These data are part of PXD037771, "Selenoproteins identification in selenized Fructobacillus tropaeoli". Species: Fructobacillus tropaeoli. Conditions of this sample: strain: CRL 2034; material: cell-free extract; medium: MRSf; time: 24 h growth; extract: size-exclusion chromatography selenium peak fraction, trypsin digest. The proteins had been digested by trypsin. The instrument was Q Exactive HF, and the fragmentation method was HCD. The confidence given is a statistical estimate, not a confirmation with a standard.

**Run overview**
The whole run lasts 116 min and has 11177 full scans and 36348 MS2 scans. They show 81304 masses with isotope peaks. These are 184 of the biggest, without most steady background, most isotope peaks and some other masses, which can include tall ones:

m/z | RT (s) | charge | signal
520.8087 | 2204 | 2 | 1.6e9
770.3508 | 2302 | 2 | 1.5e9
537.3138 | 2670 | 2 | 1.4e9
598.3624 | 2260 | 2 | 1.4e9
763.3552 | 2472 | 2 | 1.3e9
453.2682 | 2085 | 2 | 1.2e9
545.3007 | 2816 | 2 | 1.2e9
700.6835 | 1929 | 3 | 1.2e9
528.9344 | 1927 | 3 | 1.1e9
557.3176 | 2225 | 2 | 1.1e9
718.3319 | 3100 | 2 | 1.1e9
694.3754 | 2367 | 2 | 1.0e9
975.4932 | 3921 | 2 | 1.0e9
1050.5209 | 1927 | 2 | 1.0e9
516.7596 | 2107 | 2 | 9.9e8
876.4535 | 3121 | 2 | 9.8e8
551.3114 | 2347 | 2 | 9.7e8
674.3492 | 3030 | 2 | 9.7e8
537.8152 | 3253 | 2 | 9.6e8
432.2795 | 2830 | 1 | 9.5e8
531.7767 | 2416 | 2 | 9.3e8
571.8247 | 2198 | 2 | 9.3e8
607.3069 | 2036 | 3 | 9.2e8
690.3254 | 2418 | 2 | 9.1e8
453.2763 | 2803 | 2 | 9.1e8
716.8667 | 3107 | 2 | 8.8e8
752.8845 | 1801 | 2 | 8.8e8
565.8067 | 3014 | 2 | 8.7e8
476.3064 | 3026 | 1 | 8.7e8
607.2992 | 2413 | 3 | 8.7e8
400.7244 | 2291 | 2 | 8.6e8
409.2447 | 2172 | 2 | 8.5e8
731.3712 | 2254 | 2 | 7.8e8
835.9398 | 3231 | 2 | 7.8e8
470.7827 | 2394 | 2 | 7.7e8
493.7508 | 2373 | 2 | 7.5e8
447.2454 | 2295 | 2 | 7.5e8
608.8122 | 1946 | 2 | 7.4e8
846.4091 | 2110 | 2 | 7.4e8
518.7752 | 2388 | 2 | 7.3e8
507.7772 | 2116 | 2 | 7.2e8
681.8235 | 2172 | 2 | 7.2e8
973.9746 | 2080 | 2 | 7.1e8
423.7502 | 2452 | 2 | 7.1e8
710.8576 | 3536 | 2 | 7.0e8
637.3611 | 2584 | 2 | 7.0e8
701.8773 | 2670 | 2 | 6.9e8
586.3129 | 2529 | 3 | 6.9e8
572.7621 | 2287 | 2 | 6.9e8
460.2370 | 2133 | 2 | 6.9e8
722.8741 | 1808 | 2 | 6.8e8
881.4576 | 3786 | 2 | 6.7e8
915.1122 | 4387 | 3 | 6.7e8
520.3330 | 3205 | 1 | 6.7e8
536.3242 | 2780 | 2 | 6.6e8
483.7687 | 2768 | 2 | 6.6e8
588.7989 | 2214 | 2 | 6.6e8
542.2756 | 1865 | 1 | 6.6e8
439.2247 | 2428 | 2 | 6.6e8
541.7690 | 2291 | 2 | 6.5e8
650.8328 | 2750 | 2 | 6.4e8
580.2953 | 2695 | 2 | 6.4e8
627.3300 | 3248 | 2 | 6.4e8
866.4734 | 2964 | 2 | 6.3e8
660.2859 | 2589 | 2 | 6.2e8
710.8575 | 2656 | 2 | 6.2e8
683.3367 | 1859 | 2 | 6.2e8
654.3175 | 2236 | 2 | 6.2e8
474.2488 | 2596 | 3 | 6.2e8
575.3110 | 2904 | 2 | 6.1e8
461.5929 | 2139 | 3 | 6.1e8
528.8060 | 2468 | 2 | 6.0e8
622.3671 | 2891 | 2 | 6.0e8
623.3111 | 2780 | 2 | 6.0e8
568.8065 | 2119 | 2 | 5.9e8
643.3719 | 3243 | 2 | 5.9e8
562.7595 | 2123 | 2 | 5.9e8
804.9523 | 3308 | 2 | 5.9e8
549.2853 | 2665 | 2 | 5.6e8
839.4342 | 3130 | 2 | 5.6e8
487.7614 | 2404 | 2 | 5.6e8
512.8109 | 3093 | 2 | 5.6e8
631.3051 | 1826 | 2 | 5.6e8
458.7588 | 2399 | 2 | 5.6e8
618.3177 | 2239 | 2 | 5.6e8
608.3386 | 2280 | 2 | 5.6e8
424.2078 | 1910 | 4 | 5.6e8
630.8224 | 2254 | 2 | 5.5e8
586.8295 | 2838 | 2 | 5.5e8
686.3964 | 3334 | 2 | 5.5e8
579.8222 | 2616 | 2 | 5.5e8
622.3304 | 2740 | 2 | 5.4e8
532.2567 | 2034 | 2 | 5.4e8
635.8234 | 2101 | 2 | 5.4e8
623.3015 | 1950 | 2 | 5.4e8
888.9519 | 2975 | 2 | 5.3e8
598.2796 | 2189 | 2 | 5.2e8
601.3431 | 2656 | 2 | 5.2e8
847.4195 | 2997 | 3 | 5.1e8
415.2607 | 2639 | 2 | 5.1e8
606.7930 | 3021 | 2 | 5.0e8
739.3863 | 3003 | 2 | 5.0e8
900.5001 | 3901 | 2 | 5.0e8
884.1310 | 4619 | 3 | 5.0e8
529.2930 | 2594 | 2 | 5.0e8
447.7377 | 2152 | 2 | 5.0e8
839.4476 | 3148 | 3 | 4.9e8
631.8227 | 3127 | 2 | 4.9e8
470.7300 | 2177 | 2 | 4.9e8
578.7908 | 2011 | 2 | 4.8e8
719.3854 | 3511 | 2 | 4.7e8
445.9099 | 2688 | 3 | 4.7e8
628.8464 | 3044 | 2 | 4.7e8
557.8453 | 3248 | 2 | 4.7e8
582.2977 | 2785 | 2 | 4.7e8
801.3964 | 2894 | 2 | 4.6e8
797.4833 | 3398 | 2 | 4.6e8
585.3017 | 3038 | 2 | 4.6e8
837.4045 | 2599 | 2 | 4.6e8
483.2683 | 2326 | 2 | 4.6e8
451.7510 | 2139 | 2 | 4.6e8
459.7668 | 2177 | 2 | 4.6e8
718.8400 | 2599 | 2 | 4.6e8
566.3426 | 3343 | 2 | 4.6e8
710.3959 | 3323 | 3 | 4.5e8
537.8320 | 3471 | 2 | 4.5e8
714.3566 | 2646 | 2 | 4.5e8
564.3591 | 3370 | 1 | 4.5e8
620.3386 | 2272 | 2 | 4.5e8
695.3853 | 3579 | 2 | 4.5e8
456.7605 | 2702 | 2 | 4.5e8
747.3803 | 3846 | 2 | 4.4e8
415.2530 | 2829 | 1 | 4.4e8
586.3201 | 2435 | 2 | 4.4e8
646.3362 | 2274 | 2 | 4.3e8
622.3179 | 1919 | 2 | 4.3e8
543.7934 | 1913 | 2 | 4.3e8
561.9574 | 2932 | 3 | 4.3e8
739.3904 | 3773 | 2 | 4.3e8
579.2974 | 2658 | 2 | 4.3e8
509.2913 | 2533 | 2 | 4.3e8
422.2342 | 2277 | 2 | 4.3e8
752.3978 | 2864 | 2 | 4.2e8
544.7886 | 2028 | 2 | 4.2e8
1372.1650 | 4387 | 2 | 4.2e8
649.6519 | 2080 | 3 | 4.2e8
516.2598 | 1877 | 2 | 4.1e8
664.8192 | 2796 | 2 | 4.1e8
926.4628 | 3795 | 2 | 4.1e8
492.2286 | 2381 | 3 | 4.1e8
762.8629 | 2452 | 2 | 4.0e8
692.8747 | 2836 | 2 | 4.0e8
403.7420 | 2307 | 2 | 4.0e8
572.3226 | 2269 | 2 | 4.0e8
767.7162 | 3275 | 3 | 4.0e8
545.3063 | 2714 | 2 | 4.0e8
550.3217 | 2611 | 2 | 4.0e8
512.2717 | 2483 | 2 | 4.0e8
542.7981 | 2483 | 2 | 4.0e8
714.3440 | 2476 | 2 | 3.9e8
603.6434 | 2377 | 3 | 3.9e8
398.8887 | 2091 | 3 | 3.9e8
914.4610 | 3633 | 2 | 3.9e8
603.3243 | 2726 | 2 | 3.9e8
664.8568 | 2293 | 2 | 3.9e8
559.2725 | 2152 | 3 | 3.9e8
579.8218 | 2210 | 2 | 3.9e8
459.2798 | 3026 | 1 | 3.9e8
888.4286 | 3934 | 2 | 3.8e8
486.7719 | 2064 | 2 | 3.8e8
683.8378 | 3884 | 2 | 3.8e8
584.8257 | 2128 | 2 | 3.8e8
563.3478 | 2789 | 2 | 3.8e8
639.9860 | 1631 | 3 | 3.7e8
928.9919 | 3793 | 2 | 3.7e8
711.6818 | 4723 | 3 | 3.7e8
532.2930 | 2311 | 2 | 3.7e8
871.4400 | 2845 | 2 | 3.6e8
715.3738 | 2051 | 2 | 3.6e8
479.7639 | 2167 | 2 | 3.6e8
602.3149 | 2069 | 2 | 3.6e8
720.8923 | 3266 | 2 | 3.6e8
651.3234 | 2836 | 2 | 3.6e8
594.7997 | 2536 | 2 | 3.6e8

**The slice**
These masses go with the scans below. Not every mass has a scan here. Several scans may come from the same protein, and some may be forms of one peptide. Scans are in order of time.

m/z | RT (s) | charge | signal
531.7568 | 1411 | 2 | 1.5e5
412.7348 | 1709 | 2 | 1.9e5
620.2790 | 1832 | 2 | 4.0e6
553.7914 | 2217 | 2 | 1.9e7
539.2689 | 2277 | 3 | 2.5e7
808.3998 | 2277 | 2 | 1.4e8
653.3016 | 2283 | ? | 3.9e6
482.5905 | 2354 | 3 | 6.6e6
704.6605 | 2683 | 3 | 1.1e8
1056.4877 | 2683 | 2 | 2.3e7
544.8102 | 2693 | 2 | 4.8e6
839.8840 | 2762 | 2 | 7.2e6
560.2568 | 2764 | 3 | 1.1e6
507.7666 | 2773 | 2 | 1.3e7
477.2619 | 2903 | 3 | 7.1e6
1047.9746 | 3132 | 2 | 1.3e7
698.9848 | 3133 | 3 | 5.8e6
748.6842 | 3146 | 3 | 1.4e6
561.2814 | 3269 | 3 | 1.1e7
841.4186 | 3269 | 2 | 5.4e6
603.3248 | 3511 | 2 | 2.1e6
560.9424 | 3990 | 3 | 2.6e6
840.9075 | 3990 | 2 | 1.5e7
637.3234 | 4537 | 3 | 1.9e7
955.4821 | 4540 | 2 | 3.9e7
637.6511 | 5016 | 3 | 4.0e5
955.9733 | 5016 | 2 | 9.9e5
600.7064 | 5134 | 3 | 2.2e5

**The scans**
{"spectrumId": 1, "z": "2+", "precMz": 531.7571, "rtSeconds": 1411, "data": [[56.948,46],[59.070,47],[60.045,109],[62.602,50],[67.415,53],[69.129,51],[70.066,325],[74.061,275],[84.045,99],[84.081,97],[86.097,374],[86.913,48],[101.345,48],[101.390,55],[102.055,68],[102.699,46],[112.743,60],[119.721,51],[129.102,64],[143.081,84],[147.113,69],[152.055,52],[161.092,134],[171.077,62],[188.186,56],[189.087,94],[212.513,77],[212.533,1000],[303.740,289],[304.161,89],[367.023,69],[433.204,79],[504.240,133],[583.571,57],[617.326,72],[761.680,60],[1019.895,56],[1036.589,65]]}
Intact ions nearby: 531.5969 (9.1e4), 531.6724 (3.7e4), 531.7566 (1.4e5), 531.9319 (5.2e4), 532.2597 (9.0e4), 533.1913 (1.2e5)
Proposed sequence: TSEQLAEER
Confidence in the match: very strong
Identified fragments:
m/z 60.05: immonium S
m/z 74.06: a1
m/z 84.05: immonium E-H2O
m/z 86.10: immonium L/I
m/z 102.06: immonium E
m/z 161.09: a2
m/z 171.08: b2-H2O
m/z 189.09: b2
m/z 304.16: y2
m/z 433.20: y3
m/z 504.24: y4
m/z 617.33: y5

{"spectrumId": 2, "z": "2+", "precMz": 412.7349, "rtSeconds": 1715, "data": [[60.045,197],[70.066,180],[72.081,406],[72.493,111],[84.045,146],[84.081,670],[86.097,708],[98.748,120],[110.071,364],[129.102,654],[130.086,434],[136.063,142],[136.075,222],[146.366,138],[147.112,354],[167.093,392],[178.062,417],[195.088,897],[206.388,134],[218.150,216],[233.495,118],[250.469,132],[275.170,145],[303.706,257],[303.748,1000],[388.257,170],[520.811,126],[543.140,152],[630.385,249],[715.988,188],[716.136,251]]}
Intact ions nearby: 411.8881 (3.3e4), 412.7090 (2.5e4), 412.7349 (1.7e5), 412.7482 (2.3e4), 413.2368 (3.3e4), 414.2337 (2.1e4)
Proposed sequence: GHIEIGAK
Confidence in the match: very strong
Identified fragments:
m/z 84.05: immonium E-H2O
m/z 84.08: immonium K-NH3
m/z 86.10: immonium L/I
m/z 110.07: immonium H
m/z 129.10: y1-H2O
m/z 130.09: y1-NH3
m/z 147.11: y1
m/z 167.09: a2
m/z 195.09: b2
m/z 218.15: y2
m/z 275.17: y3
m/z 388.26: y4
m/z 630.39: y6

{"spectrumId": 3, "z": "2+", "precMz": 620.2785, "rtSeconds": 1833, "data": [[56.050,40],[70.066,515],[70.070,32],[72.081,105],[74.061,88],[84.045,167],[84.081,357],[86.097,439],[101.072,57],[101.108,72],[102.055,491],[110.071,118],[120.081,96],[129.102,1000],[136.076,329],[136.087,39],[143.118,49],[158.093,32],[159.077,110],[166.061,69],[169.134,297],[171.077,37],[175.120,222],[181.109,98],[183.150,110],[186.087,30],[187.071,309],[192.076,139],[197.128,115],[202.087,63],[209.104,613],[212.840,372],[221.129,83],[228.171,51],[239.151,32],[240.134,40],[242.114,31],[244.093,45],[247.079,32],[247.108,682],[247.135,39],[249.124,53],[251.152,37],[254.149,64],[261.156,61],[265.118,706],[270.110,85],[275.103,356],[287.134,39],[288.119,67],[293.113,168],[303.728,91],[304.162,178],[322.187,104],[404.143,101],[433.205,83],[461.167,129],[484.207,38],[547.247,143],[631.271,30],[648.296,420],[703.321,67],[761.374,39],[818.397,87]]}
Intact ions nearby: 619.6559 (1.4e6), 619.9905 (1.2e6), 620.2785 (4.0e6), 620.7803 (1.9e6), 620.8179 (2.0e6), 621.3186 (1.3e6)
Proposed sequence: EYEGLTNEER
Confidence in the match: very strong
Identified fragments:
m/z 74.06: immonium T
m/z 84.05: immonium E-H2O
m/z 86.10: immonium L/I
m/z 102.06: a1
m/z 136.08: immonium Y
m/z 158.09: y1-NH3
m/z 175.12: y1
m/z 265.12: a2
m/z 275.10: b2-H2O
m/z 287.13: y2-NH3
m/z 293.11: b2
m/z 304.16: y2
m/z 404.14: b3-H2O
m/z 433.21: y3
m/z 461.17: b4-H2O
m/z 547.25: y4
m/z 631.27: y5-NH3
m/z 648.30: y5
m/z 761.37: y6
m/z 818.40: y7

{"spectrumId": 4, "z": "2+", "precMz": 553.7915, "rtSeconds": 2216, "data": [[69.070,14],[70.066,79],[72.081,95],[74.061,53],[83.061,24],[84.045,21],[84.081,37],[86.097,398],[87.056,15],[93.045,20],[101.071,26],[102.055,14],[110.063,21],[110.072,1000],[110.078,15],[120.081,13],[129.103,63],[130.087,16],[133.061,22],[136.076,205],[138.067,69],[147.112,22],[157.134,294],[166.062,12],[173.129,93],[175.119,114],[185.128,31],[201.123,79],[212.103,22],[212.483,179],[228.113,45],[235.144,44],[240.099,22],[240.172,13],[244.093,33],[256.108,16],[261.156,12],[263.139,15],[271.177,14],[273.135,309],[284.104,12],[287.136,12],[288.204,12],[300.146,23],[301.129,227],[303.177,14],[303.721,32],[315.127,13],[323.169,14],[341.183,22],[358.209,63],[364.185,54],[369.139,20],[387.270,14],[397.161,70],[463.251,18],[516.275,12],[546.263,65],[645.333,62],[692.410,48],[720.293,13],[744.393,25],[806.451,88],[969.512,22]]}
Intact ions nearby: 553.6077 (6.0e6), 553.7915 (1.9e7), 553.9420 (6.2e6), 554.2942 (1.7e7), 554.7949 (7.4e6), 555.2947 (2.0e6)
Proposed sequence: HYNGTFVIR
Confidence in the match: very strong
Identified fragments:
m/z 72.08: immonium V
m/z 74.06: immonium T
m/z 86.10: immonium L/I
m/z 87.06: immonium N
m/z 110.07: immonium H
m/z 120.08: immonium F
m/z 136.08: immonium Y
m/z 175.12: y1
m/z 271.18: y2-NH3
m/z 273.14: a2
m/z 288.20: y2
m/z 301.13: b2
m/z 387.27: y3
m/z 397.16: b3-H2O
m/z 692.41: y6
m/z 806.45: y7
m/z 969.51: y8

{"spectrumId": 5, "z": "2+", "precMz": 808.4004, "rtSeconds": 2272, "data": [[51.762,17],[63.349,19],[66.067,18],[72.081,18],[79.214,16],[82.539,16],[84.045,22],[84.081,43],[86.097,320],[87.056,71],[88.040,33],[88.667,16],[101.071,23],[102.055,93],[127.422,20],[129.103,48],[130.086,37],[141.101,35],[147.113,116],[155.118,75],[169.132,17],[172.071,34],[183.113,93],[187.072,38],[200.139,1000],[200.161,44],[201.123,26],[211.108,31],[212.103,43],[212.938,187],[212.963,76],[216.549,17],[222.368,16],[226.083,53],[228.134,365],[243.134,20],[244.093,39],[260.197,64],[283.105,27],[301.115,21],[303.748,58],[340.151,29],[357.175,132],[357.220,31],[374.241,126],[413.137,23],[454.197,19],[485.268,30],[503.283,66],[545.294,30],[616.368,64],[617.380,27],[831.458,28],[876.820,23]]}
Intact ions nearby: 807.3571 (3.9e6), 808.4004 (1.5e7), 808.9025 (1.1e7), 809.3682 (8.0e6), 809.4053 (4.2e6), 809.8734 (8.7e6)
Proposed sequence: NIENGEQSQLENLK
Confidence in the match: very strong
Identified fragments:
m/z 84.05: immonium E-H2O
m/z 84.08: immonium K-NH3
m/z 86.10: immonium L/I
m/z 87.06: a1
m/z 101.07: immonium Q
m/z 102.06: immonium E
m/z 129.10: y1-H2O
m/z 130.09: y1-NH3
m/z 147.11: y1
m/z 172.07: int NG
m/z 187.07: int GE
m/z 200.14: a2
m/z 211.11: b2-NH3
m/z 226.08: int EN-H2O
m/z 228.13: b2
m/z 243.13: int IE
m/z 244.09: int EN
m/z 260.20: y2
m/z 283.11: int ENG-H2O
m/z 301.12: int ENG
m/z 340.15: b3-NH3
m/z 357.18: b3
m/z 374.24: y3
m/z 454.20: b4-NH3
m/z 485.27: y4-H2O
m/z 503.28: y4
m/z 616.37: y5
m/z 831.46: y7

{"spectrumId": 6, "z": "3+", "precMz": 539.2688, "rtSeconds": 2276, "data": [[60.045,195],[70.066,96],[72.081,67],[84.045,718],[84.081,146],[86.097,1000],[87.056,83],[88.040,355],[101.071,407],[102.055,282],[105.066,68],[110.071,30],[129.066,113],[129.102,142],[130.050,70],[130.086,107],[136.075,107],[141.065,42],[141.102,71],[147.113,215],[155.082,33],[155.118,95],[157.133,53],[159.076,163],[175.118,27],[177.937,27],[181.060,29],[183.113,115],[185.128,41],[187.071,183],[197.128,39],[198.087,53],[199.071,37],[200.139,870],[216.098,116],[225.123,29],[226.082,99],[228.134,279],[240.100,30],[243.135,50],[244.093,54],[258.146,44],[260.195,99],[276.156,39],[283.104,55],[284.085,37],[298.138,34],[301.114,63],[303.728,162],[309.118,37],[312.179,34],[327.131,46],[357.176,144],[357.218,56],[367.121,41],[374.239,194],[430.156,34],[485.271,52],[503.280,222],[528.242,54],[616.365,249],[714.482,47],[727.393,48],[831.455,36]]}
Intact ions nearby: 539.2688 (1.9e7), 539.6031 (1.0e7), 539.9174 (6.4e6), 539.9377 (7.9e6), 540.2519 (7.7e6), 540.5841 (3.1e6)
The same neutral mass as scan 5, in a different charge state and at about the same time. Recurring here: scan 5's b2, b3, y1, y2, y3, y4, y5 and y7.
Proposed sequence: NIENGEQSQLENLK
Confidence in the match: very strong
Identified fragments:
m/z 60.05: immonium S
m/z 84.05: immonium E-H2O
m/z 84.08: immonium K-NH3
m/z 86.10: immonium L/I
m/z 87.06: a1
m/z 101.07: immonium Q
m/z 102.06: immonium E
m/z 129.10: y1-H2O
m/z 130.09: y1-NH3
m/z 147.11: y1
m/z 159.08: int GE-CO
m/z 187.07: int GE
m/z 198.09: int QS-H2O
m/z 200.14: a2
m/z 216.10: int QS
m/z 225.12: int IE-H2O
m/z 226.08: int EN-H2O
m/z 228.13: b2
m/z 243.14: int IE
m/z 244.09: int EN
m/z 260.20: y2
m/z 283.10: int ENG-H2O
m/z 301.11: int ENG
m/z 357.18: b3
m/z 374.24: y3
m/z 430.16: int ENGE
m/z 485.27: y4-H2O
m/z 503.28: y4
m/z 528.24: b5
m/z 616.37: y5
m/z 727.39: y6-NH3
m/z 831.46: y7

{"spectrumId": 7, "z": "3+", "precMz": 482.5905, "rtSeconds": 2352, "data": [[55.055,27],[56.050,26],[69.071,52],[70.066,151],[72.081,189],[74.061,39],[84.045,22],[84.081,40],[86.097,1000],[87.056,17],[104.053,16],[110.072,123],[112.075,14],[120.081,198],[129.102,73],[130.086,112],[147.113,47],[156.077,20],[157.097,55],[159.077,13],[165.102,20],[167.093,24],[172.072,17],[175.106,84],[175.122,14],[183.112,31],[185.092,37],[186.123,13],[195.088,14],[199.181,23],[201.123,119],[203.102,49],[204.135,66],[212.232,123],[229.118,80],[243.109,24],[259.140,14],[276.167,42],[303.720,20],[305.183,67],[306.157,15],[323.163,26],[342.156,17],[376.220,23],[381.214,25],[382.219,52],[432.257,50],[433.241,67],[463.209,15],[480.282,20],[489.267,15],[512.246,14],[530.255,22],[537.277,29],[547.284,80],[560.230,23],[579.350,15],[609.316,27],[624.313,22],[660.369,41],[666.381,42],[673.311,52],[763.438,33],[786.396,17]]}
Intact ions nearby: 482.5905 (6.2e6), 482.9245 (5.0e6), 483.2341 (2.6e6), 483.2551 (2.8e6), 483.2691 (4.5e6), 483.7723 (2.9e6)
Proposed sequence: FGHM[+15.9949]ALIINGATGK
Confidence in the match: very strong
Identified fragments:
m/z 74.06: y1 2+
m/z 84.08: immonium K-NH3
m/z 86.10: immonium L/I
m/z 87.06: immonium N
m/z 104.05: immonium M
m/z 110.07: immonium H
m/z 120.08: immonium F
m/z 129.10: y1-H2O
m/z 130.09: y1-NH3
m/z 147.11: y1
m/z 159.08: int TG
m/z 167.09: int GH-CO
m/z 172.07: int NG
m/z 186.12: y2-H2O
m/z 195.09: int GH
m/z 204.14: y2
m/z 243.11: int NGA
m/z 305.18: y3
m/z 342.16: b3
m/z 376.22: y4
m/z 433.24: y5
m/z 530.26: y6-NH3
m/z 547.28: y6
m/z 560.23: b5
m/z 609.32: b6-CH4SO
m/z 660.37: y7
m/z 673.31: b6
m/z 786.40: b7
Apparently also in the isolation window: TTPSVVSFK (2+, m/z 483.27): b2 203.10, y3 381.21, y4 480.28, y5 579.35, y6 666.38, y7 763.44

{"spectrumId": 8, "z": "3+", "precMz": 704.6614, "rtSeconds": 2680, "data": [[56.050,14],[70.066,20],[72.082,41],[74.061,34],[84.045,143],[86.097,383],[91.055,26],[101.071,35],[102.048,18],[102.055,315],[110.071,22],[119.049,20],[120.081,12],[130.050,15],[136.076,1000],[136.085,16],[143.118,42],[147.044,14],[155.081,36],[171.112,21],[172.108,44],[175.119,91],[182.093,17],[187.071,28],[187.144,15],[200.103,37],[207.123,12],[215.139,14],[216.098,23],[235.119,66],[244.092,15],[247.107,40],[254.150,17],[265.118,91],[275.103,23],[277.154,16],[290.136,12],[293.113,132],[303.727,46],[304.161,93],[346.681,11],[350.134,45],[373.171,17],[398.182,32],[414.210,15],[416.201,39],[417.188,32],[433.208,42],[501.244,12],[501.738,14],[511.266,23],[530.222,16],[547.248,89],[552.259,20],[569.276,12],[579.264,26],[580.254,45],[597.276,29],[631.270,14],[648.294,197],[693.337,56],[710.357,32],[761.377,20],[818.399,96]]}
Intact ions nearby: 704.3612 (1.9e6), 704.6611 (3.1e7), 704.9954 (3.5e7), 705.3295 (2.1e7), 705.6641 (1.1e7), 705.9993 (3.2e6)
Against scan 3, this peptide measures about 872.42 Da heavier. Recurring here: scan 3's y1, y2, y3, y4, y5, y6 and y7.
Proposed sequence: QAPHYIYEYEGLTNEER
Confidence in the match: very strong
Identified fragments:
m/z 70.07: immonium P
m/z 74.06: immonium T
m/z 84.05: immonium E-H2O
m/z 86.10: immonium L/I
m/z 101.07: a1
m/z 102.06: immonium E
m/z 110.07: immonium H
m/z 136.08: immonium Y
m/z 143.12: int GL-CO
m/z 171.11: int GL
m/z 172.11: a2
m/z 175.12: y1
m/z 182.09: b2-H2O
m/z 187.07: int EG
m/z 187.14: int LT-CO
m/z 200.10: b2
m/z 207.12: int PH-CO
m/z 215.14: int LT
m/z 216.10: int TN
m/z 235.12: int PH
m/z 244.09: int NE
m/z 265.12: y4-H2O 2+
m/z 275.10: int YE-H2O
m/z 277.15: int YI
m/z 290.14: b5-H2O 2+
m/z 293.11: int YE
m/z 304.16: y2
m/z 346.68: b6-H2O 2+
m/z 350.13: int YEG
m/z 398.18: int PHY
m/z 414.21: int HYI
m/z 416.20: b4-H2O
m/z 417.19: b4-NH3
m/z 433.21: y3
m/z 501.74: b8 2+
m/z 511.27: int PHYI
m/z 530.22: y4-NH3
m/z 547.25: y4
m/z 579.26: b5-H2O
m/z 580.25: b5-NH3
m/z 597.28: b5
m/z 631.27: y5-NH3
m/z 648.29: y5
m/z 693.34: b6-NH3
m/z 710.36: b6
m/z 761.38: y6
m/z 818.40: y7

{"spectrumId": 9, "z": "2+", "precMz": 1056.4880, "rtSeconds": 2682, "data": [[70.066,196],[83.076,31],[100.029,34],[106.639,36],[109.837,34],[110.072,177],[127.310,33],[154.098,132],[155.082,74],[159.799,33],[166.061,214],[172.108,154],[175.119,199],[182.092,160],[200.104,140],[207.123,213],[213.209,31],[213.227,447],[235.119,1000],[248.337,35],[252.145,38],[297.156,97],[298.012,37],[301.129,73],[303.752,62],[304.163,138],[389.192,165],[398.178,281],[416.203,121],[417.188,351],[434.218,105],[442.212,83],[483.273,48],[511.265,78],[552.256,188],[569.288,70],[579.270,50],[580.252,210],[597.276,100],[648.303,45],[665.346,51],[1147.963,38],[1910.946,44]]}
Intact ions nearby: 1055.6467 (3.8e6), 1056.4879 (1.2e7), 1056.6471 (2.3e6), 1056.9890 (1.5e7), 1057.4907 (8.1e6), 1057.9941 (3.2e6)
The same neutral mass as scan 8, at another charge and at about the same time. Recurring here: scan 8's b2, b5, y1, y2 and y5.
Proposed sequence: QAPHYIYEYEGLTNEER
Confidence in the match: strong
Identified fragments:
m/z 70.07: immonium P
m/z 110.07: immonium H
m/z 172.11: a2
m/z 175.12: y1
m/z 182.09: b2-H2O
m/z 200.10: b2
m/z 297.16: b3
m/z 304.16: y2
m/z 416.20: b4-H2O
m/z 417.19: b4-NH3
m/z 434.22: b4
m/z 511.27: int PHYI
m/z 569.29: a5
m/z 579.27: b5-H2O
m/z 580.25: b5-NH3
m/z 597.28: b5
m/z 648.30: y5

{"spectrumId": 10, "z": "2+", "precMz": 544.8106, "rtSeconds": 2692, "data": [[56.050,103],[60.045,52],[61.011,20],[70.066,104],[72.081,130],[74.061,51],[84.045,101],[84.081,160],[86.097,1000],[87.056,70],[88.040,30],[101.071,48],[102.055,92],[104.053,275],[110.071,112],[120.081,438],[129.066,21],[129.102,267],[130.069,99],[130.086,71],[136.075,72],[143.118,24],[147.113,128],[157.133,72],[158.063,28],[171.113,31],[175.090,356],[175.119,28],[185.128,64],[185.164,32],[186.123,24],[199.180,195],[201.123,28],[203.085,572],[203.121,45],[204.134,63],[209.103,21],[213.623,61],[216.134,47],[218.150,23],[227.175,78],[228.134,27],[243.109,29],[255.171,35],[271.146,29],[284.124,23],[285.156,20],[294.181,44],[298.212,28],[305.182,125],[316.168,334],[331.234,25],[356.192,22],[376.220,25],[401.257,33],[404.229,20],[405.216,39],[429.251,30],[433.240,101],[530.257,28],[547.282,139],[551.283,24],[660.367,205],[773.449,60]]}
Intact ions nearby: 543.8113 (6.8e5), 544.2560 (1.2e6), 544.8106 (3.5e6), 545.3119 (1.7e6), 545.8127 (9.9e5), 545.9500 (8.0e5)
Compared with scan 7, the neutral mass is about 357.14 Da lighter. Recurring here: that scan's y1, y2, y3, y4, y5, y6 and y7. Shifted by that mass: scan 7's b5 to 203.09 (b2 here), b6 to 316.17 (b3 here), b7 to 429.25 (b4 here).
Proposed sequence: MALIINGATGK
Confidence in the match: very strong
Identified fragments:
m/z 74.06: immonium T
m/z 84.08: immonium K-NH3
m/z 86.10: immonium L/I
m/z 87.06: immonium N
m/z 101.07: int GA-CO
m/z 104.05: immonium M
m/z 129.07: int GA
m/z 129.10: y1-H2O
m/z 130.09: y1-NH3
m/z 147.11: y1
m/z 157.13: int AL-CO
m/z 175.09: a2
m/z 185.13: int AL
m/z 186.12: y2-H2O
m/z 199.18: int LI-CO
m/z 203.09: b2
m/z 204.13: y2
m/z 227.18: int LI
m/z 228.13: int IN
m/z 243.11: int NGA
m/z 285.16: int ING
m/z 298.21: int ALI
m/z 305.18: y3
m/z 316.17: b3
m/z 356.19: int INGA
m/z 376.22: y4
m/z 401.26: a4
m/z 429.25: b4
m/z 433.24: y5
m/z 530.26: y6-NH3
m/z 547.28: y6
m/z 660.37: y7
m/z 773.45: y8

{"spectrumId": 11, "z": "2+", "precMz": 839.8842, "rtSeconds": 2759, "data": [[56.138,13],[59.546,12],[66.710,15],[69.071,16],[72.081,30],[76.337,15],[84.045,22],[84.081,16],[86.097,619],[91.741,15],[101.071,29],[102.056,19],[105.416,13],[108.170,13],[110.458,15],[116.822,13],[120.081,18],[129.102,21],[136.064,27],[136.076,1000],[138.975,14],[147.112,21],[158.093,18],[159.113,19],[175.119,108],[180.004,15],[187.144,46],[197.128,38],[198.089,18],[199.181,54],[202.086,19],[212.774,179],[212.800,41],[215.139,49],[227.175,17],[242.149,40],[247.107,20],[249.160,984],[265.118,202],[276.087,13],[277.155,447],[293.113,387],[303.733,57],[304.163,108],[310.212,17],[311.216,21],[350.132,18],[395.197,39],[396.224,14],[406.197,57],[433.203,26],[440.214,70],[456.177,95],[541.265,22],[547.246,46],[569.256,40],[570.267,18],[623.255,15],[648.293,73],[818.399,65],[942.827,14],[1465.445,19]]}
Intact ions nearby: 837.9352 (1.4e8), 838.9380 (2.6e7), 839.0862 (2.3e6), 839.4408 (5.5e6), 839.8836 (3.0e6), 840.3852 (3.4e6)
Against scan 9, the neutral mass is about 433.21 Da lighter. Recurring here: scan 9's y1, y2 and y5.
Proposed sequence: YIYEYEGLTNEER
Confidence in the match: very strong
Identified fragments:
m/z 84.05: immonium E-H2O
m/z 86.10: immonium L/I
m/z 102.06: immonium E
m/z 136.08: immonium Y
m/z 158.09: y1-NH3
m/z 175.12: y1
m/z 187.14: int LT-CO
m/z 197.13: int LT-H2O
m/z 215.14: int LT
m/z 249.16: a2
m/z 265.12: int YE-CO
m/z 277.16: b2
m/z 293.11: int YE
m/z 304.16: y2
m/z 350.13: int YEG
m/z 406.20: int IYE
m/z 433.20: y3
m/z 440.21: b3
m/z 456.18: int YEY
m/z 541.27: a4
m/z 547.25: y4
m/z 569.26: b4
m/z 648.29: y5
m/z 818.40: y7

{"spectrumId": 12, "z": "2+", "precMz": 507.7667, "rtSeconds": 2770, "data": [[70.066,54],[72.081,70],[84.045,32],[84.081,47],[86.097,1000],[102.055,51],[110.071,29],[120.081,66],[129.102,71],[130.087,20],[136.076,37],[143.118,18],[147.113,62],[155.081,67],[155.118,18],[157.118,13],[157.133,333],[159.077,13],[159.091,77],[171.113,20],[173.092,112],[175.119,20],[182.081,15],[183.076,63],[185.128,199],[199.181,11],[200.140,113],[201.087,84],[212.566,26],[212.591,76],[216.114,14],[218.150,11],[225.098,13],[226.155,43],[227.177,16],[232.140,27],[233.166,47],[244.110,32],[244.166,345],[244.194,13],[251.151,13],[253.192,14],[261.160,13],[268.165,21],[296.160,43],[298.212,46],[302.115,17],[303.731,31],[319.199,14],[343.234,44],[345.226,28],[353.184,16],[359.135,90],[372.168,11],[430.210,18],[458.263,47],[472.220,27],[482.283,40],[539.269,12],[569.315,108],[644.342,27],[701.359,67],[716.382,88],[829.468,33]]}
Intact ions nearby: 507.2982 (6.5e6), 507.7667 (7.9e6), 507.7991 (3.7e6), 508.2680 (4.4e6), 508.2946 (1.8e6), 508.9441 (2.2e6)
Proposed sequence: EALGWDVPK
Confidence in the match: very strong
Identified fragments:
m/z 70.07: immonium P
m/z 72.08: immonium V
m/z 84.05: immonium E-H2O
m/z 84.08: immonium K-NH3
m/z 86.10: immonium L/I
m/z 102.06: a1
m/z 129.10: y1-H2O
m/z 130.09: y1-NH3
m/z 143.12: int LG-CO
m/z 147.11: y1
m/z 157.13: int AL-CO
m/z 159.09: immonium W
m/z 171.11: int LG
m/z 173.09: a2
m/z 183.08: b2-H2O
m/z 185.13: int AL
m/z 201.09: b2
m/z 216.11: int GW-CO
m/z 226.16: y2-H2O
m/z 244.11: int GW
m/z 244.17: y2
m/z 296.16: b3-H2O
m/z 302.12: int WD
m/z 343.23: y3
m/z 353.18: b4-H2O
m/z 359.14: int GWD
m/z 458.26: y4
m/z 472.22: int LGWD
m/z 644.34: y5
m/z 701.36: y6

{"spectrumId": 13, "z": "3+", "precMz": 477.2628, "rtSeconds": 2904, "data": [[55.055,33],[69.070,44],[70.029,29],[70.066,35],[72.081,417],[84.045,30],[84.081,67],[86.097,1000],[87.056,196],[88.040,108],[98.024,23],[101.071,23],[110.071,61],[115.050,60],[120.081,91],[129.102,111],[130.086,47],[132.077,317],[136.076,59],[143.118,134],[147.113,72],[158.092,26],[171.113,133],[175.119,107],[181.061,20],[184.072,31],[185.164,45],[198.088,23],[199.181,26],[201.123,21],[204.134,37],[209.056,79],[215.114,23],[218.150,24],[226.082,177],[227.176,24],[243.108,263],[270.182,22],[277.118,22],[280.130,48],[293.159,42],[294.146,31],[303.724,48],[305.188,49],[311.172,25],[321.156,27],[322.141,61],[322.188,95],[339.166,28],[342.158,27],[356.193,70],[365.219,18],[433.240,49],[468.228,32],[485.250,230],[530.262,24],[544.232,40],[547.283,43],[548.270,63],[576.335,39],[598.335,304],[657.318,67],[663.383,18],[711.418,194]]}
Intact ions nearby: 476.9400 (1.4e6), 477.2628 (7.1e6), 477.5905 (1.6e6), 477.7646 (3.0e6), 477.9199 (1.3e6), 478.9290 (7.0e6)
Relative to scan 7, this peptide measures about 15.98 Da lighter. The peaks in common include scan 7's b3, y1, y2, y5 and y6. Shifted by that mass: scan 7's b6 to 657.32.
Proposed sequence: FGHMALIINGATGK
Confidence in the match: strong
Identified fragments:
m/z 84.08: immonium K-NH3
m/z 86.10: immonium L/I
m/z 87.06: immonium N
m/z 110.07: immonium H
m/z 120.08: immonium F
m/z 129.10: y1-H2O
m/z 130.09: y1-NH3
m/z 147.11: y1
m/z 204.13: y2
m/z 243.11: int NGA
m/z 342.16: b3
m/z 356.19: int INGA
m/z 433.24: y5
m/z 530.26: y6-NH3
m/z 544.23: b5
m/z 547.28: y6
m/z 657.32: b6

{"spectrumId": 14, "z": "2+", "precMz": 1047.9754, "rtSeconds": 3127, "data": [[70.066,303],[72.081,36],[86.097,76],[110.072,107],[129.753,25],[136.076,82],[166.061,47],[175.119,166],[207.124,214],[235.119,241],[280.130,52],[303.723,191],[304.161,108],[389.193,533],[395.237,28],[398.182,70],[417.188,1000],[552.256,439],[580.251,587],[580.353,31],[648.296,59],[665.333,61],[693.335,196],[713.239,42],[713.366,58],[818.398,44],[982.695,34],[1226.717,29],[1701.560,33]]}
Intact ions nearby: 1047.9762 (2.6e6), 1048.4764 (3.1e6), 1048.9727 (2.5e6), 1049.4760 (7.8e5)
Compared with scan 9, the neutral mass is about 17.03 Da lighter. Recurring here: that scan's y1, y2 and y5. Shifted by that mass: scan 9's b3 to 280.13, b4 to 417.19, b5 to 580.25.
Proposed sequence: [-17.0265]-QAPHYIYEYEGLTNEER
Confidence in the match: very strong
Identified fragments:
m/z 70.07: immonium P
m/z 86.10: immonium L/I
m/z 110.07: immonium H
m/z 136.08: immonium Y
m/z 175.12: y1
m/z 207.12: int PH-CO
m/z 235.12: int PH
m/z 280.13: b3
m/z 304.16: y2
m/z 389.19: a4
m/z 398.18: int PHY
m/z 417.19: b4
m/z 552.26: a5
m/z 580.25: b5
m/z 648.30: y5
m/z 693.34: b6
m/z 818.40: y7

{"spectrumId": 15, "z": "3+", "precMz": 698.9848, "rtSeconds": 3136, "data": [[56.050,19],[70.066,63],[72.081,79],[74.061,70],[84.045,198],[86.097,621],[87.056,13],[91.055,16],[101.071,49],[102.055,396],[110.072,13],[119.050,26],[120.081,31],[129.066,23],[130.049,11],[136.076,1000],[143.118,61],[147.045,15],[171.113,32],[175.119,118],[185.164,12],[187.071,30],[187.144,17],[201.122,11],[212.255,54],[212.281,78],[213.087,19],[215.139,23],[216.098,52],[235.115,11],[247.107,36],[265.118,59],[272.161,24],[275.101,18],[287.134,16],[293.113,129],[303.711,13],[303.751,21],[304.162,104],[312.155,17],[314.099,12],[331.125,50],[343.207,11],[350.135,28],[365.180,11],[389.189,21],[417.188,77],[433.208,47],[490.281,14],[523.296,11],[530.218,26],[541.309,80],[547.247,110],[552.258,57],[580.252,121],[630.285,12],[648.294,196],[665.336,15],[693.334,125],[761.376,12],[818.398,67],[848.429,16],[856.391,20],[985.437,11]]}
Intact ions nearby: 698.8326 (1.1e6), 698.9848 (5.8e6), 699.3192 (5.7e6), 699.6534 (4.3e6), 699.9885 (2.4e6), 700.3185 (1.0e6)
The same neutral mass as scan 14, in a different charge state and at about the same time. Recurring here: that scan's b4, b5, b6, y1, y2, y5 and y7.
Proposed sequence: [-17.0265]-QAPHYIYEYEGLTNEER
Confidence in the match: very strong
Identified fragments:
m/z 70.07: immonium P
m/z 74.06: immonium T
m/z 84.05: a1
m/z 86.10: immonium L/I
m/z 87.06: immonium N
m/z 101.07: immonium Q
m/z 102.06: immonium E
m/z 110.07: immonium H
m/z 136.08: immonium Y
m/z 143.12: int GL-CO
m/z 171.11: int GL
m/z 175.12: y1
m/z 187.07: int EG
m/z 187.14: int LT-CO
m/z 215.14: int LT
m/z 216.10: int TN
m/z 265.12: y4-H2O 2+
m/z 272.16: int GLT
m/z 275.10: int YE-H2O
m/z 287.13: y2-NH3
m/z 293.11: int YE
m/z 304.16: y2
m/z 350.14: int YEG
m/z 417.19: b4
m/z 433.21: y3
m/z 530.22: y4-NH3
m/z 547.25: y4
m/z 552.26: a5
m/z 580.25: b5
m/z 630.29: y5-H2O
m/z 648.29: y5
m/z 665.34: a6
m/z 693.33: b6
m/z 761.38: y6
m/z 818.40: y7
m/z 856.39: b7
m/z 985.44: b8

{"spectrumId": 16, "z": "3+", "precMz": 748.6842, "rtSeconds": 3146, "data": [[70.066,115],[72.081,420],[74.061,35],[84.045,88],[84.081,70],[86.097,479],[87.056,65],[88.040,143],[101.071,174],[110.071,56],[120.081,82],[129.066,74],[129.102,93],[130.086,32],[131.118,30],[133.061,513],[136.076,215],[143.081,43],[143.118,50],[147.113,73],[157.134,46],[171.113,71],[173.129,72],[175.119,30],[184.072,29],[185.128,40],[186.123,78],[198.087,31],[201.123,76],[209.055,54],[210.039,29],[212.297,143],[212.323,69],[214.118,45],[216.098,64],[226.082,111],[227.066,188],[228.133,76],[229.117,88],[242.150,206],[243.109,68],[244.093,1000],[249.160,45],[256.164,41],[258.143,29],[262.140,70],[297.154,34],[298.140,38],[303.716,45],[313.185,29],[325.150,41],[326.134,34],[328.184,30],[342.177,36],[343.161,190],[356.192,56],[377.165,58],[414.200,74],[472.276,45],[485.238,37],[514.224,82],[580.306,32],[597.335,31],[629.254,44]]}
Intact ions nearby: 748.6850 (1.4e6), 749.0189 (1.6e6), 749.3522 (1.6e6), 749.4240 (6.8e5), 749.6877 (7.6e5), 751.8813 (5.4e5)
Proposed sequence: DQVAALQNVYDN[+0.9840]GILDHDDK
Confidence in the match: weak
Could also be: DQVAALQN[+0.9840]VYDNGILDHDDK, very weak
Identified fragments for the first candidate:
m/z 72.08: immonium V
m/z 74.06: y1 2+
m/z 84.05: immonium Q-NH3
m/z 84.08: immonium K-NH3
m/z 86.10: immonium L/I
m/z 87.06: immonium N
m/z 88.04: a1
m/z 101.07: immonium Q
m/z 110.07: immonium H
m/z 129.10: y1-H2O
m/z 130.09: y1-NH3
m/z 136.08: immonium Y
m/z 143.08: int AA
m/z 143.12: int VA-CO
m/z 147.11: y1
m/z 157.13: int AL-CO
m/z 171.11: int VA
m/z 185.13: int AL
m/z 186.12: int NV-CO
m/z 201.12: int LD-CO
m/z 214.12: int NV
m/z 216.10: a2
m/z 226.08: b2-H2O
m/z 227.07: b2-NH3
m/z 228.13: int QV
m/z 229.12: int LD
m/z 242.15: int LQ
m/z 243.11: int QN
m/z 244.09: b2
m/z 256.16: int AAL
m/z 262.14: y2
m/z 313.19: int ALQ
m/z 325.15: b3-H2O
m/z 326.13: b3-NH3
m/z 342.18: int QNV
m/z 343.16: b3
m/z 356.19: int LQN
m/z 377.17: y3
m/z 414.20: b4
m/z 485.24: b5
m/z 514.22: y4
m/z 580.31: b6-H2O
m/z 629.25: y5

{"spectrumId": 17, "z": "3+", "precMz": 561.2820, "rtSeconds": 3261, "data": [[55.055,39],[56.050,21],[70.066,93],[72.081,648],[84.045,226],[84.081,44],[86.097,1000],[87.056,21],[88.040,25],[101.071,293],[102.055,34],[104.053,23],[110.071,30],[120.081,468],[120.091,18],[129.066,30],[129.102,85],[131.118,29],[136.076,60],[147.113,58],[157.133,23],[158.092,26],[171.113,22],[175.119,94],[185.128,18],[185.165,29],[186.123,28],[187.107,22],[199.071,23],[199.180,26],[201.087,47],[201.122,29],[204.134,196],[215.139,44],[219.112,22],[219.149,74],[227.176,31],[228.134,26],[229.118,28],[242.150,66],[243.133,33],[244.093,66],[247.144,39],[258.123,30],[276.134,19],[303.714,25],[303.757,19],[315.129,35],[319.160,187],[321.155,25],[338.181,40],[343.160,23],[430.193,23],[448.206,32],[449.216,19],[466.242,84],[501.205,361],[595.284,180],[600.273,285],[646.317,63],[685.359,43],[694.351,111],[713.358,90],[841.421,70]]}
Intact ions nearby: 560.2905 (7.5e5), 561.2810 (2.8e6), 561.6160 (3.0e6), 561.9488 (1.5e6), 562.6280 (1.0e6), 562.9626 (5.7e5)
Proposed sequence: RDNDVLQFVEQYR
Confidence in the match: very strong
Identified fragments:
m/z 72.08: immonium V
m/z 84.05: immonium E-H2O
m/z 86.10: immonium L/I
m/z 87.06: immonium N
m/z 88.04: immonium D
m/z 101.07: immonium Q
m/z 102.06: immonium E
m/z 120.08: immonium F
m/z 136.08: immonium Y
m/z 158.09: y1-NH3
m/z 175.12: y1
m/z 201.12: int VE-CO
m/z 219.15: int FV-CO
m/z 229.12: int VE
m/z 242.15: int LQ
m/z 247.14: int FV
m/z 276.13: int QF
m/z 321.16: y2-NH3
m/z 338.18: y2
m/z 449.22: y3-NH3
m/z 466.24: y3
m/z 501.21: b4
m/z 595.28: y4
m/z 600.27: b5
m/z 685.36: a6
m/z 694.35: y5
m/z 713.36: b6
m/z 841.42: b7

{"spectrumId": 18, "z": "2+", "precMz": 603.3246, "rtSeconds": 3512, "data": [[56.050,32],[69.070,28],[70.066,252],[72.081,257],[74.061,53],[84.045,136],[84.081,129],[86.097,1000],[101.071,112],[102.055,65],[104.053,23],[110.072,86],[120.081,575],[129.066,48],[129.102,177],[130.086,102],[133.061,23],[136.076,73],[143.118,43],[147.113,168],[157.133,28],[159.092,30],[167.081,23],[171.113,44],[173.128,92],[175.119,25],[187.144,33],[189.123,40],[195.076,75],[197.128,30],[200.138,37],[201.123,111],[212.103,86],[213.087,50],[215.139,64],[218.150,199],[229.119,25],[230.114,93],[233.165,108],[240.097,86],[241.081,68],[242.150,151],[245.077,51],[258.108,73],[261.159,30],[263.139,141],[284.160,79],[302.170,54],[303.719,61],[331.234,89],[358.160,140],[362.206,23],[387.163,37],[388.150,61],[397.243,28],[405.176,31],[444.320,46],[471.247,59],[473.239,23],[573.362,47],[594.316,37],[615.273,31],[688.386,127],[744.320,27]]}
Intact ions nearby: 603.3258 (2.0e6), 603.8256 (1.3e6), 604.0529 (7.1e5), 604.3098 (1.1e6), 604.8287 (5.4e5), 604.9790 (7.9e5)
Proposed sequence: QEFIDELLAK
Confidence in the match: very strong
Identified fragments:
m/z 84.05: immonium E-H2O
m/z 84.08: immonium K-NH3
m/z 86.10: immonium L/I
m/z 101.07: a1
m/z 102.06: immonium E
m/z 120.08: immonium F
m/z 129.10: y1-H2O
m/z 130.09: y1-NH3
m/z 147.11: y1
m/z 200.14: y2-H2O
m/z 201.12: y2-NH3
m/z 218.15: y2
m/z 229.12: int ID
m/z 230.11: a2
m/z 233.17: int FI-CO
m/z 240.10: b2-H2O
m/z 241.08: b2-NH3
m/z 245.08: int DE
m/z 258.11: b2
m/z 261.16: int FI
m/z 331.23: y3
m/z 358.16: int IDE
m/z 387.16: b3-H2O
m/z 388.15: b3-NH3
m/z 405.18: b3
m/z 444.32: y4
m/z 471.25: int IDEL
m/z 573.36: y5
m/z 594.32: precursor-H2O 2+
m/z 615.27: b5-H2O
m/z 688.39: y6
m/z 744.32: b6-H2O

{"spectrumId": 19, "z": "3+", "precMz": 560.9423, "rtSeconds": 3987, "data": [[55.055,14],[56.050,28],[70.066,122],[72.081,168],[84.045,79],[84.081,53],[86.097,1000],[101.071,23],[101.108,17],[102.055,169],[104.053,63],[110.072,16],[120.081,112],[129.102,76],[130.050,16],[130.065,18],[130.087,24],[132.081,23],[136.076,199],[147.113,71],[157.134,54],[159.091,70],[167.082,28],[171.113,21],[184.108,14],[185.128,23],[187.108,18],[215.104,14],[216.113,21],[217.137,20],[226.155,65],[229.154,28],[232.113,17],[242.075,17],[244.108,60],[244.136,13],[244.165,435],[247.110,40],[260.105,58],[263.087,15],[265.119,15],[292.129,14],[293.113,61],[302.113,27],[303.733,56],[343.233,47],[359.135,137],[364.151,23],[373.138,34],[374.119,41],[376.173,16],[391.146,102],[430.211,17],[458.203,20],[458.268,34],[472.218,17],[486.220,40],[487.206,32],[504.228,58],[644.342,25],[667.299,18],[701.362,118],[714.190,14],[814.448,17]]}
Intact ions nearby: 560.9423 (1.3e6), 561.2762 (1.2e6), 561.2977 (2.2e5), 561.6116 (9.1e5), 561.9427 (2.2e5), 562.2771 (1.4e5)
Relative to scan 12, the neutral mass is about 666.29 Da heavier. The peaks in common include scan 12's y1, y2, y3, y4, y5 and y6.
Proposed sequence: QMMIYEALGWDVPK
Confidence in the match: very strong
Identified fragments:
m/z 70.07: immonium P
m/z 72.08: immonium V
m/z 84.05: immonium E-H2O
m/z 84.08: immonium K-NH3
m/z 86.10: immonium L/I
m/z 101.07: a1
m/z 101.11: immonium K
m/z 102.06: immonium E
m/z 104.05: immonium M
m/z 129.10: y1-H2O
m/z 130.09: y1-NH3
m/z 136.08: immonium Y
m/z 147.11: y1
m/z 157.13: int AL-CO
m/z 159.09: immonium W
m/z 171.11: int LG
m/z 185.13: int AL
m/z 187.11: int DV-CO
m/z 215.10: int DV
m/z 216.11: int GW-CO
m/z 226.16: y2-H2O
m/z 232.11: a2
m/z 244.11: int GW
m/z 244.17: y2
m/z 260.11: b2
m/z 263.09: int MM
m/z 265.12: int YE-CO
m/z 293.11: int YE
m/z 302.11: int WD
m/z 343.23: y3
m/z 359.14: int GWD
m/z 364.15: int YEA
m/z 373.14: b3-H2O
m/z 374.12: b3-NH3
m/z 376.17: int MMI
m/z 391.15: b3
m/z 458.20: int GWDV
m/z 458.27: y4
m/z 472.22: int LGWD
m/z 486.22: b4-H2O
m/z 487.21: b4-NH3
m/z 504.23: b4
m/z 644.34: y5
m/z 667.30: b5
m/z 701.36: y6
m/z 814.45: y7

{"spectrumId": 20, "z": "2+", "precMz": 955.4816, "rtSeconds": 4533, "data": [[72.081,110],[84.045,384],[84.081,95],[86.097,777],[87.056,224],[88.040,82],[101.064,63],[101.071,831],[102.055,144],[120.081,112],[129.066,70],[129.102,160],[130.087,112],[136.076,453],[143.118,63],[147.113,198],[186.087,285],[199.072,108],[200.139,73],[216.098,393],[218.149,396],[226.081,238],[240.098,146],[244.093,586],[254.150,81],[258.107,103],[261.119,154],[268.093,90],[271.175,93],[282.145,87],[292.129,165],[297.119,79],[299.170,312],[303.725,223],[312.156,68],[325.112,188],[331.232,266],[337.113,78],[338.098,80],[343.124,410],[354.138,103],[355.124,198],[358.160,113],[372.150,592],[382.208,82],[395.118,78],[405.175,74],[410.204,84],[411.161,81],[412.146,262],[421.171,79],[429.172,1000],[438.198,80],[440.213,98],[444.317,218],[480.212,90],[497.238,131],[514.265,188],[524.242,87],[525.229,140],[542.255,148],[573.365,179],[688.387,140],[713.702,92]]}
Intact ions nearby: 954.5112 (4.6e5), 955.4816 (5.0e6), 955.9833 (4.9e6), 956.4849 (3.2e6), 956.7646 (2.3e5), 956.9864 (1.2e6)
Relative to scan 18, this peptide measures about 704.31 Da heavier. Recurring here: scan 18's y1, y2, y3, y4, y5 and y6.
Proposed sequence: NEQGIYQEFIDELLAK
Confidence in the match: very strong
Identified fragments:
m/z 84.05: immonium E-H2O
m/z 84.08: immonium K-NH3
m/z 86.10: immonium L/I
m/z 87.06: a1
m/z 88.04: immonium D
m/z 101.07: immonium Q
m/z 102.06: immonium E
m/z 120.08: immonium F
m/z 129.10: y1-H2O
m/z 130.09: y1-NH3
m/z 136.08: immonium Y
m/z 147.11: y1
m/z 186.09: int QG
m/z 200.14: y2-H2O
m/z 216.10: a2
m/z 218.15: y2
m/z 226.08: b2-H2O
m/z 240.10: int EQ-H2O
m/z 244.09: b2
m/z 258.11: int EQ
m/z 292.13: int YQ
m/z 299.17: int QGI
m/z 331.23: y3
m/z 354.14: b3-H2O
m/z 355.12: b3-NH3
m/z 358.16: int IDE
m/z 372.15: b3
m/z 405.18: int QEF
m/z 411.16: b4-H2O
m/z 412.15: b4-NH3
m/z 421.17: int YQE
m/z 429.17: b4
m/z 444.32: y4
m/z 514.27: a5
m/z 524.24: b5-H2O
m/z 525.23: b5-NH3
m/z 542.26: b5
m/z 573.37: y5
m/z 688.39: y6

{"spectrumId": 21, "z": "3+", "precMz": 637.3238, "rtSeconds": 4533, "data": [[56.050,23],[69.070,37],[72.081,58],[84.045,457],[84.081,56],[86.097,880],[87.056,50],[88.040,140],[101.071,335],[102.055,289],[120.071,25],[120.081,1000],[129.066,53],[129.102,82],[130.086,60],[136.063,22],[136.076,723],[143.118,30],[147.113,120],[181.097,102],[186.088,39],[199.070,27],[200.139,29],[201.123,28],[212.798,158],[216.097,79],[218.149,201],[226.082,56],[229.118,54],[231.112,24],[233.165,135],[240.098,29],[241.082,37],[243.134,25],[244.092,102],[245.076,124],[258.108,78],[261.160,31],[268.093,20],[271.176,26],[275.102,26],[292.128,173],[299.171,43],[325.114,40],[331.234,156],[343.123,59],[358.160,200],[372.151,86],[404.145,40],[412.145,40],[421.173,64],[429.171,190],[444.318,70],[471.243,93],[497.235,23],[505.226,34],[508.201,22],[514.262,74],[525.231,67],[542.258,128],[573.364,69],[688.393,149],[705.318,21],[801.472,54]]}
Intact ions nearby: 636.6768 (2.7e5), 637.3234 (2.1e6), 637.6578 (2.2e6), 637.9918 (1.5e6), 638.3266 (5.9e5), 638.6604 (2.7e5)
The same neutral mass as scan 20, in a different charge state and at about the same time. Recurring here: scan 20's b4, b5, y1, y2, y3, y4, y5 and y6.
Proposed sequence: NEQGIYQEFIDELLAK
Confidence in the match: very strong
Identified fragments:
m/z 84.05: immonium E-H2O
m/z 84.08: immonium K-NH3
m/z 86.10: immonium L/I
m/z 87.06: a1
m/z 88.04: immonium D
m/z 101.07: immonium Q
m/z 102.06: immonium E
m/z 120.08: immonium F
m/z 129.10: y1-H2O
m/z 130.09: y1-NH3
m/z 136.08: immonium Y
m/z 147.11: y1
m/z 186.09: int QG
m/z 200.14: y2-H2O
m/z 201.12: y2-NH3
m/z 216.10: a2
m/z 218.15: y2
m/z 226.08: b2-H2O
m/z 229.12: int ID
m/z 233.17: int FI-CO
m/z 240.10: int EQ-H2O
m/z 243.13: int EL
m/z 244.09: b2
m/z 245.08: int DE
m/z 258.11: int EQ
m/z 261.16: int FI
m/z 292.13: int YQ
m/z 299.17: int QGI
m/z 331.23: y3
m/z 358.16: int IDE
m/z 372.15: b3
m/z 412.15: b4-NH3
m/z 421.17: int YQE
m/z 429.17: b4
m/z 444.32: y4
m/z 471.24: int IDEL
m/z 505.23: int EFID
m/z 514.26: a5
m/z 525.23: b5-NH3
m/z 542.26: b5
m/z 573.36: y5
m/z 688.39: y6
m/z 705.32: b6
m/z 801.47: y7

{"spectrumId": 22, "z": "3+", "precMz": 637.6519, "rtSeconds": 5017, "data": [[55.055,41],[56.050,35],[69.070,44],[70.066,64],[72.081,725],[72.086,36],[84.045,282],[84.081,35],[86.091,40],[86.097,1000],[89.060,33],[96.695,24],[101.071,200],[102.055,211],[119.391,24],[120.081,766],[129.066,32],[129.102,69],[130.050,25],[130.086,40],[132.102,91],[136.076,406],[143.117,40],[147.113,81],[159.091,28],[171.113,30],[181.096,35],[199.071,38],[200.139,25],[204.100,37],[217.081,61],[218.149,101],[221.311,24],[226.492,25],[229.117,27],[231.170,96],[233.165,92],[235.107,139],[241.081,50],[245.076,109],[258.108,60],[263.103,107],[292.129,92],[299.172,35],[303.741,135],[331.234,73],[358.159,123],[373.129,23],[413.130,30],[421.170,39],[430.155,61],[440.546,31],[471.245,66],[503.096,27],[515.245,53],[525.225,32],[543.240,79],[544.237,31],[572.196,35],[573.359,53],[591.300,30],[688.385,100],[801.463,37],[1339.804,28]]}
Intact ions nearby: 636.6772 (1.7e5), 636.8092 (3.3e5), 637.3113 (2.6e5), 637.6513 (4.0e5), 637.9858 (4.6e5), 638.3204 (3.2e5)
Against scan 21, the neutral mass is about 0.98 Da heavier. Shared peaks include that scan's y1, y2, y3, y5, y6 and y7. Moved by the same mass: that scan's b2 to 245.08, b4 to 430.16, b5 to 543.24.
Proposed sequence: N[+0.9840]EQGIYQEFIDELLAK
Confidence in the match: very strong
Identified fragments:
m/z 84.05: immonium E-H2O
m/z 84.08: immonium K-NH3
m/z 86.10: immonium L/I
m/z 101.07: immonium Q
m/z 102.06: immonium E
m/z 120.08: immonium F
m/z 129.10: y1-H2O
m/z 130.09: y1-NH3
m/z 136.08: immonium Y
m/z 143.12: int GI-CO
m/z 147.11: y1
m/z 171.11: int GI
m/z 200.14: y2-H2O
m/z 217.08: a2
m/z 218.15: y2
m/z 229.12: int ID
m/z 245.08: b2
m/z 258.11: int EQ
m/z 292.13: int YQ
m/z 299.17: int QGI
m/z 331.23: y3
m/z 358.16: int IDE
m/z 413.13: b4-NH3
m/z 421.17: int YQE
m/z 430.16: b4
m/z 471.25: int IDEL
m/z 515.25: a5
m/z 525.23: b5-H2O
m/z 543.24: b5
m/z 573.36: y5
m/z 688.39: y6
m/z 801.46: y7

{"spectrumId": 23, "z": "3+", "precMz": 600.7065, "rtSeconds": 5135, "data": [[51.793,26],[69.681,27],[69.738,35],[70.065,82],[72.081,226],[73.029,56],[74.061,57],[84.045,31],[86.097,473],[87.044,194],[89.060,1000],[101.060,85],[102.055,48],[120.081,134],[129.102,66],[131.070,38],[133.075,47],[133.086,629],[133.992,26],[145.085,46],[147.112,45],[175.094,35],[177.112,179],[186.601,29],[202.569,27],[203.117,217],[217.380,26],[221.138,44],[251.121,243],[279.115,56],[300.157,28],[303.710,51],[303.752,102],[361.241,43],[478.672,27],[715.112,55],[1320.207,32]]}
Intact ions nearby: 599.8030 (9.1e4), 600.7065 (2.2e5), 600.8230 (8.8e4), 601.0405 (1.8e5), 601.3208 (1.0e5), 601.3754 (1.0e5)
Proposed sequence: no peptide assigned

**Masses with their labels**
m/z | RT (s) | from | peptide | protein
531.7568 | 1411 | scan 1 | TSEQLAEER | gltX
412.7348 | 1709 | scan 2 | GHIEIGAK | gltX
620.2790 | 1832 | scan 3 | EYEGLTNEER | gltX
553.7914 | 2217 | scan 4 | HYNGTFVIR | gltX
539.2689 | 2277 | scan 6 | NIENGEQSQLENLK | gltX
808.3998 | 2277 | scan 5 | NIENGEQSQLENLK | gltX
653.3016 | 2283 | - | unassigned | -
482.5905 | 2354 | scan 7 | FGHM[+15.9949]ALIINGATGK | gltX
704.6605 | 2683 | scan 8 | QAPHYIYEYEGLTNEER | gltX
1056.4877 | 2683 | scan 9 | QAPHYIYEYEGLTNEER | gltX
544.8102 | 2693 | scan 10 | MALIINGATGK | gltX
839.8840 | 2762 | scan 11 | YIYEYEGLTNEER | gltX
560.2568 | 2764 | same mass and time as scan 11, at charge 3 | YIYEYEGLTNEER | gltX
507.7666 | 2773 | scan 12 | EALGWDVPK | gltX
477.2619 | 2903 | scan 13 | FGHMALIINGATGK | gltX
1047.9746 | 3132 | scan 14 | [-17.0265]-QAPHYIYEYEGLTNEER | gltX
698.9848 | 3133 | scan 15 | [-17.0265]-QAPHYIYEYEGLTNEER | gltX
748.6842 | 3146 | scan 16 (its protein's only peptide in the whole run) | DQVAALQNVYDN[+0.9840]GILDHDDK (uncertain) | Uncharacterized protein (A0A3F3GYR3) (rests on one peptide)
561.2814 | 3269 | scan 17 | RDNDVLQFVEQYR | gltX
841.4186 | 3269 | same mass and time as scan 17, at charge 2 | RDNDVLQFVEQYR | gltX
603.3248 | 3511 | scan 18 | QEFIDELLAK | gltX
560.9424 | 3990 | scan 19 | QMMIYEALGWDVPK | gltX
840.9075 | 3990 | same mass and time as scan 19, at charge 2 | QMMIYEALGWDVPK | gltX
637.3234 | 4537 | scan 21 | NEQGIYQEFIDELLAK | gltX
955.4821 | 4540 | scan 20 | NEQGIYQEFIDELLAK | gltX
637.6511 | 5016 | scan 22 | N[+0.9840]EQGIYQEFIDELLAK | gltX
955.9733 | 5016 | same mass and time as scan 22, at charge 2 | N[+0.9840]EQGIYQEFIDELLAK | gltX
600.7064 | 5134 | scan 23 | unassigned | -

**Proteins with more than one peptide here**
- Scans 1, 2, 3, 4, 5, 6, 7, 8, 9, 10, 11, 12, 13, 14, 15, 17, 18, 19, 20, 21 and 22: 14 peptides of Glutamate--tRNA ligase (gltX, A0ABM9N0E0). These scans cover residues 34-42, 51-64, 89-104, 113-121, 129-145, 179-186, 232-259 and 264-276 of its 498 residues.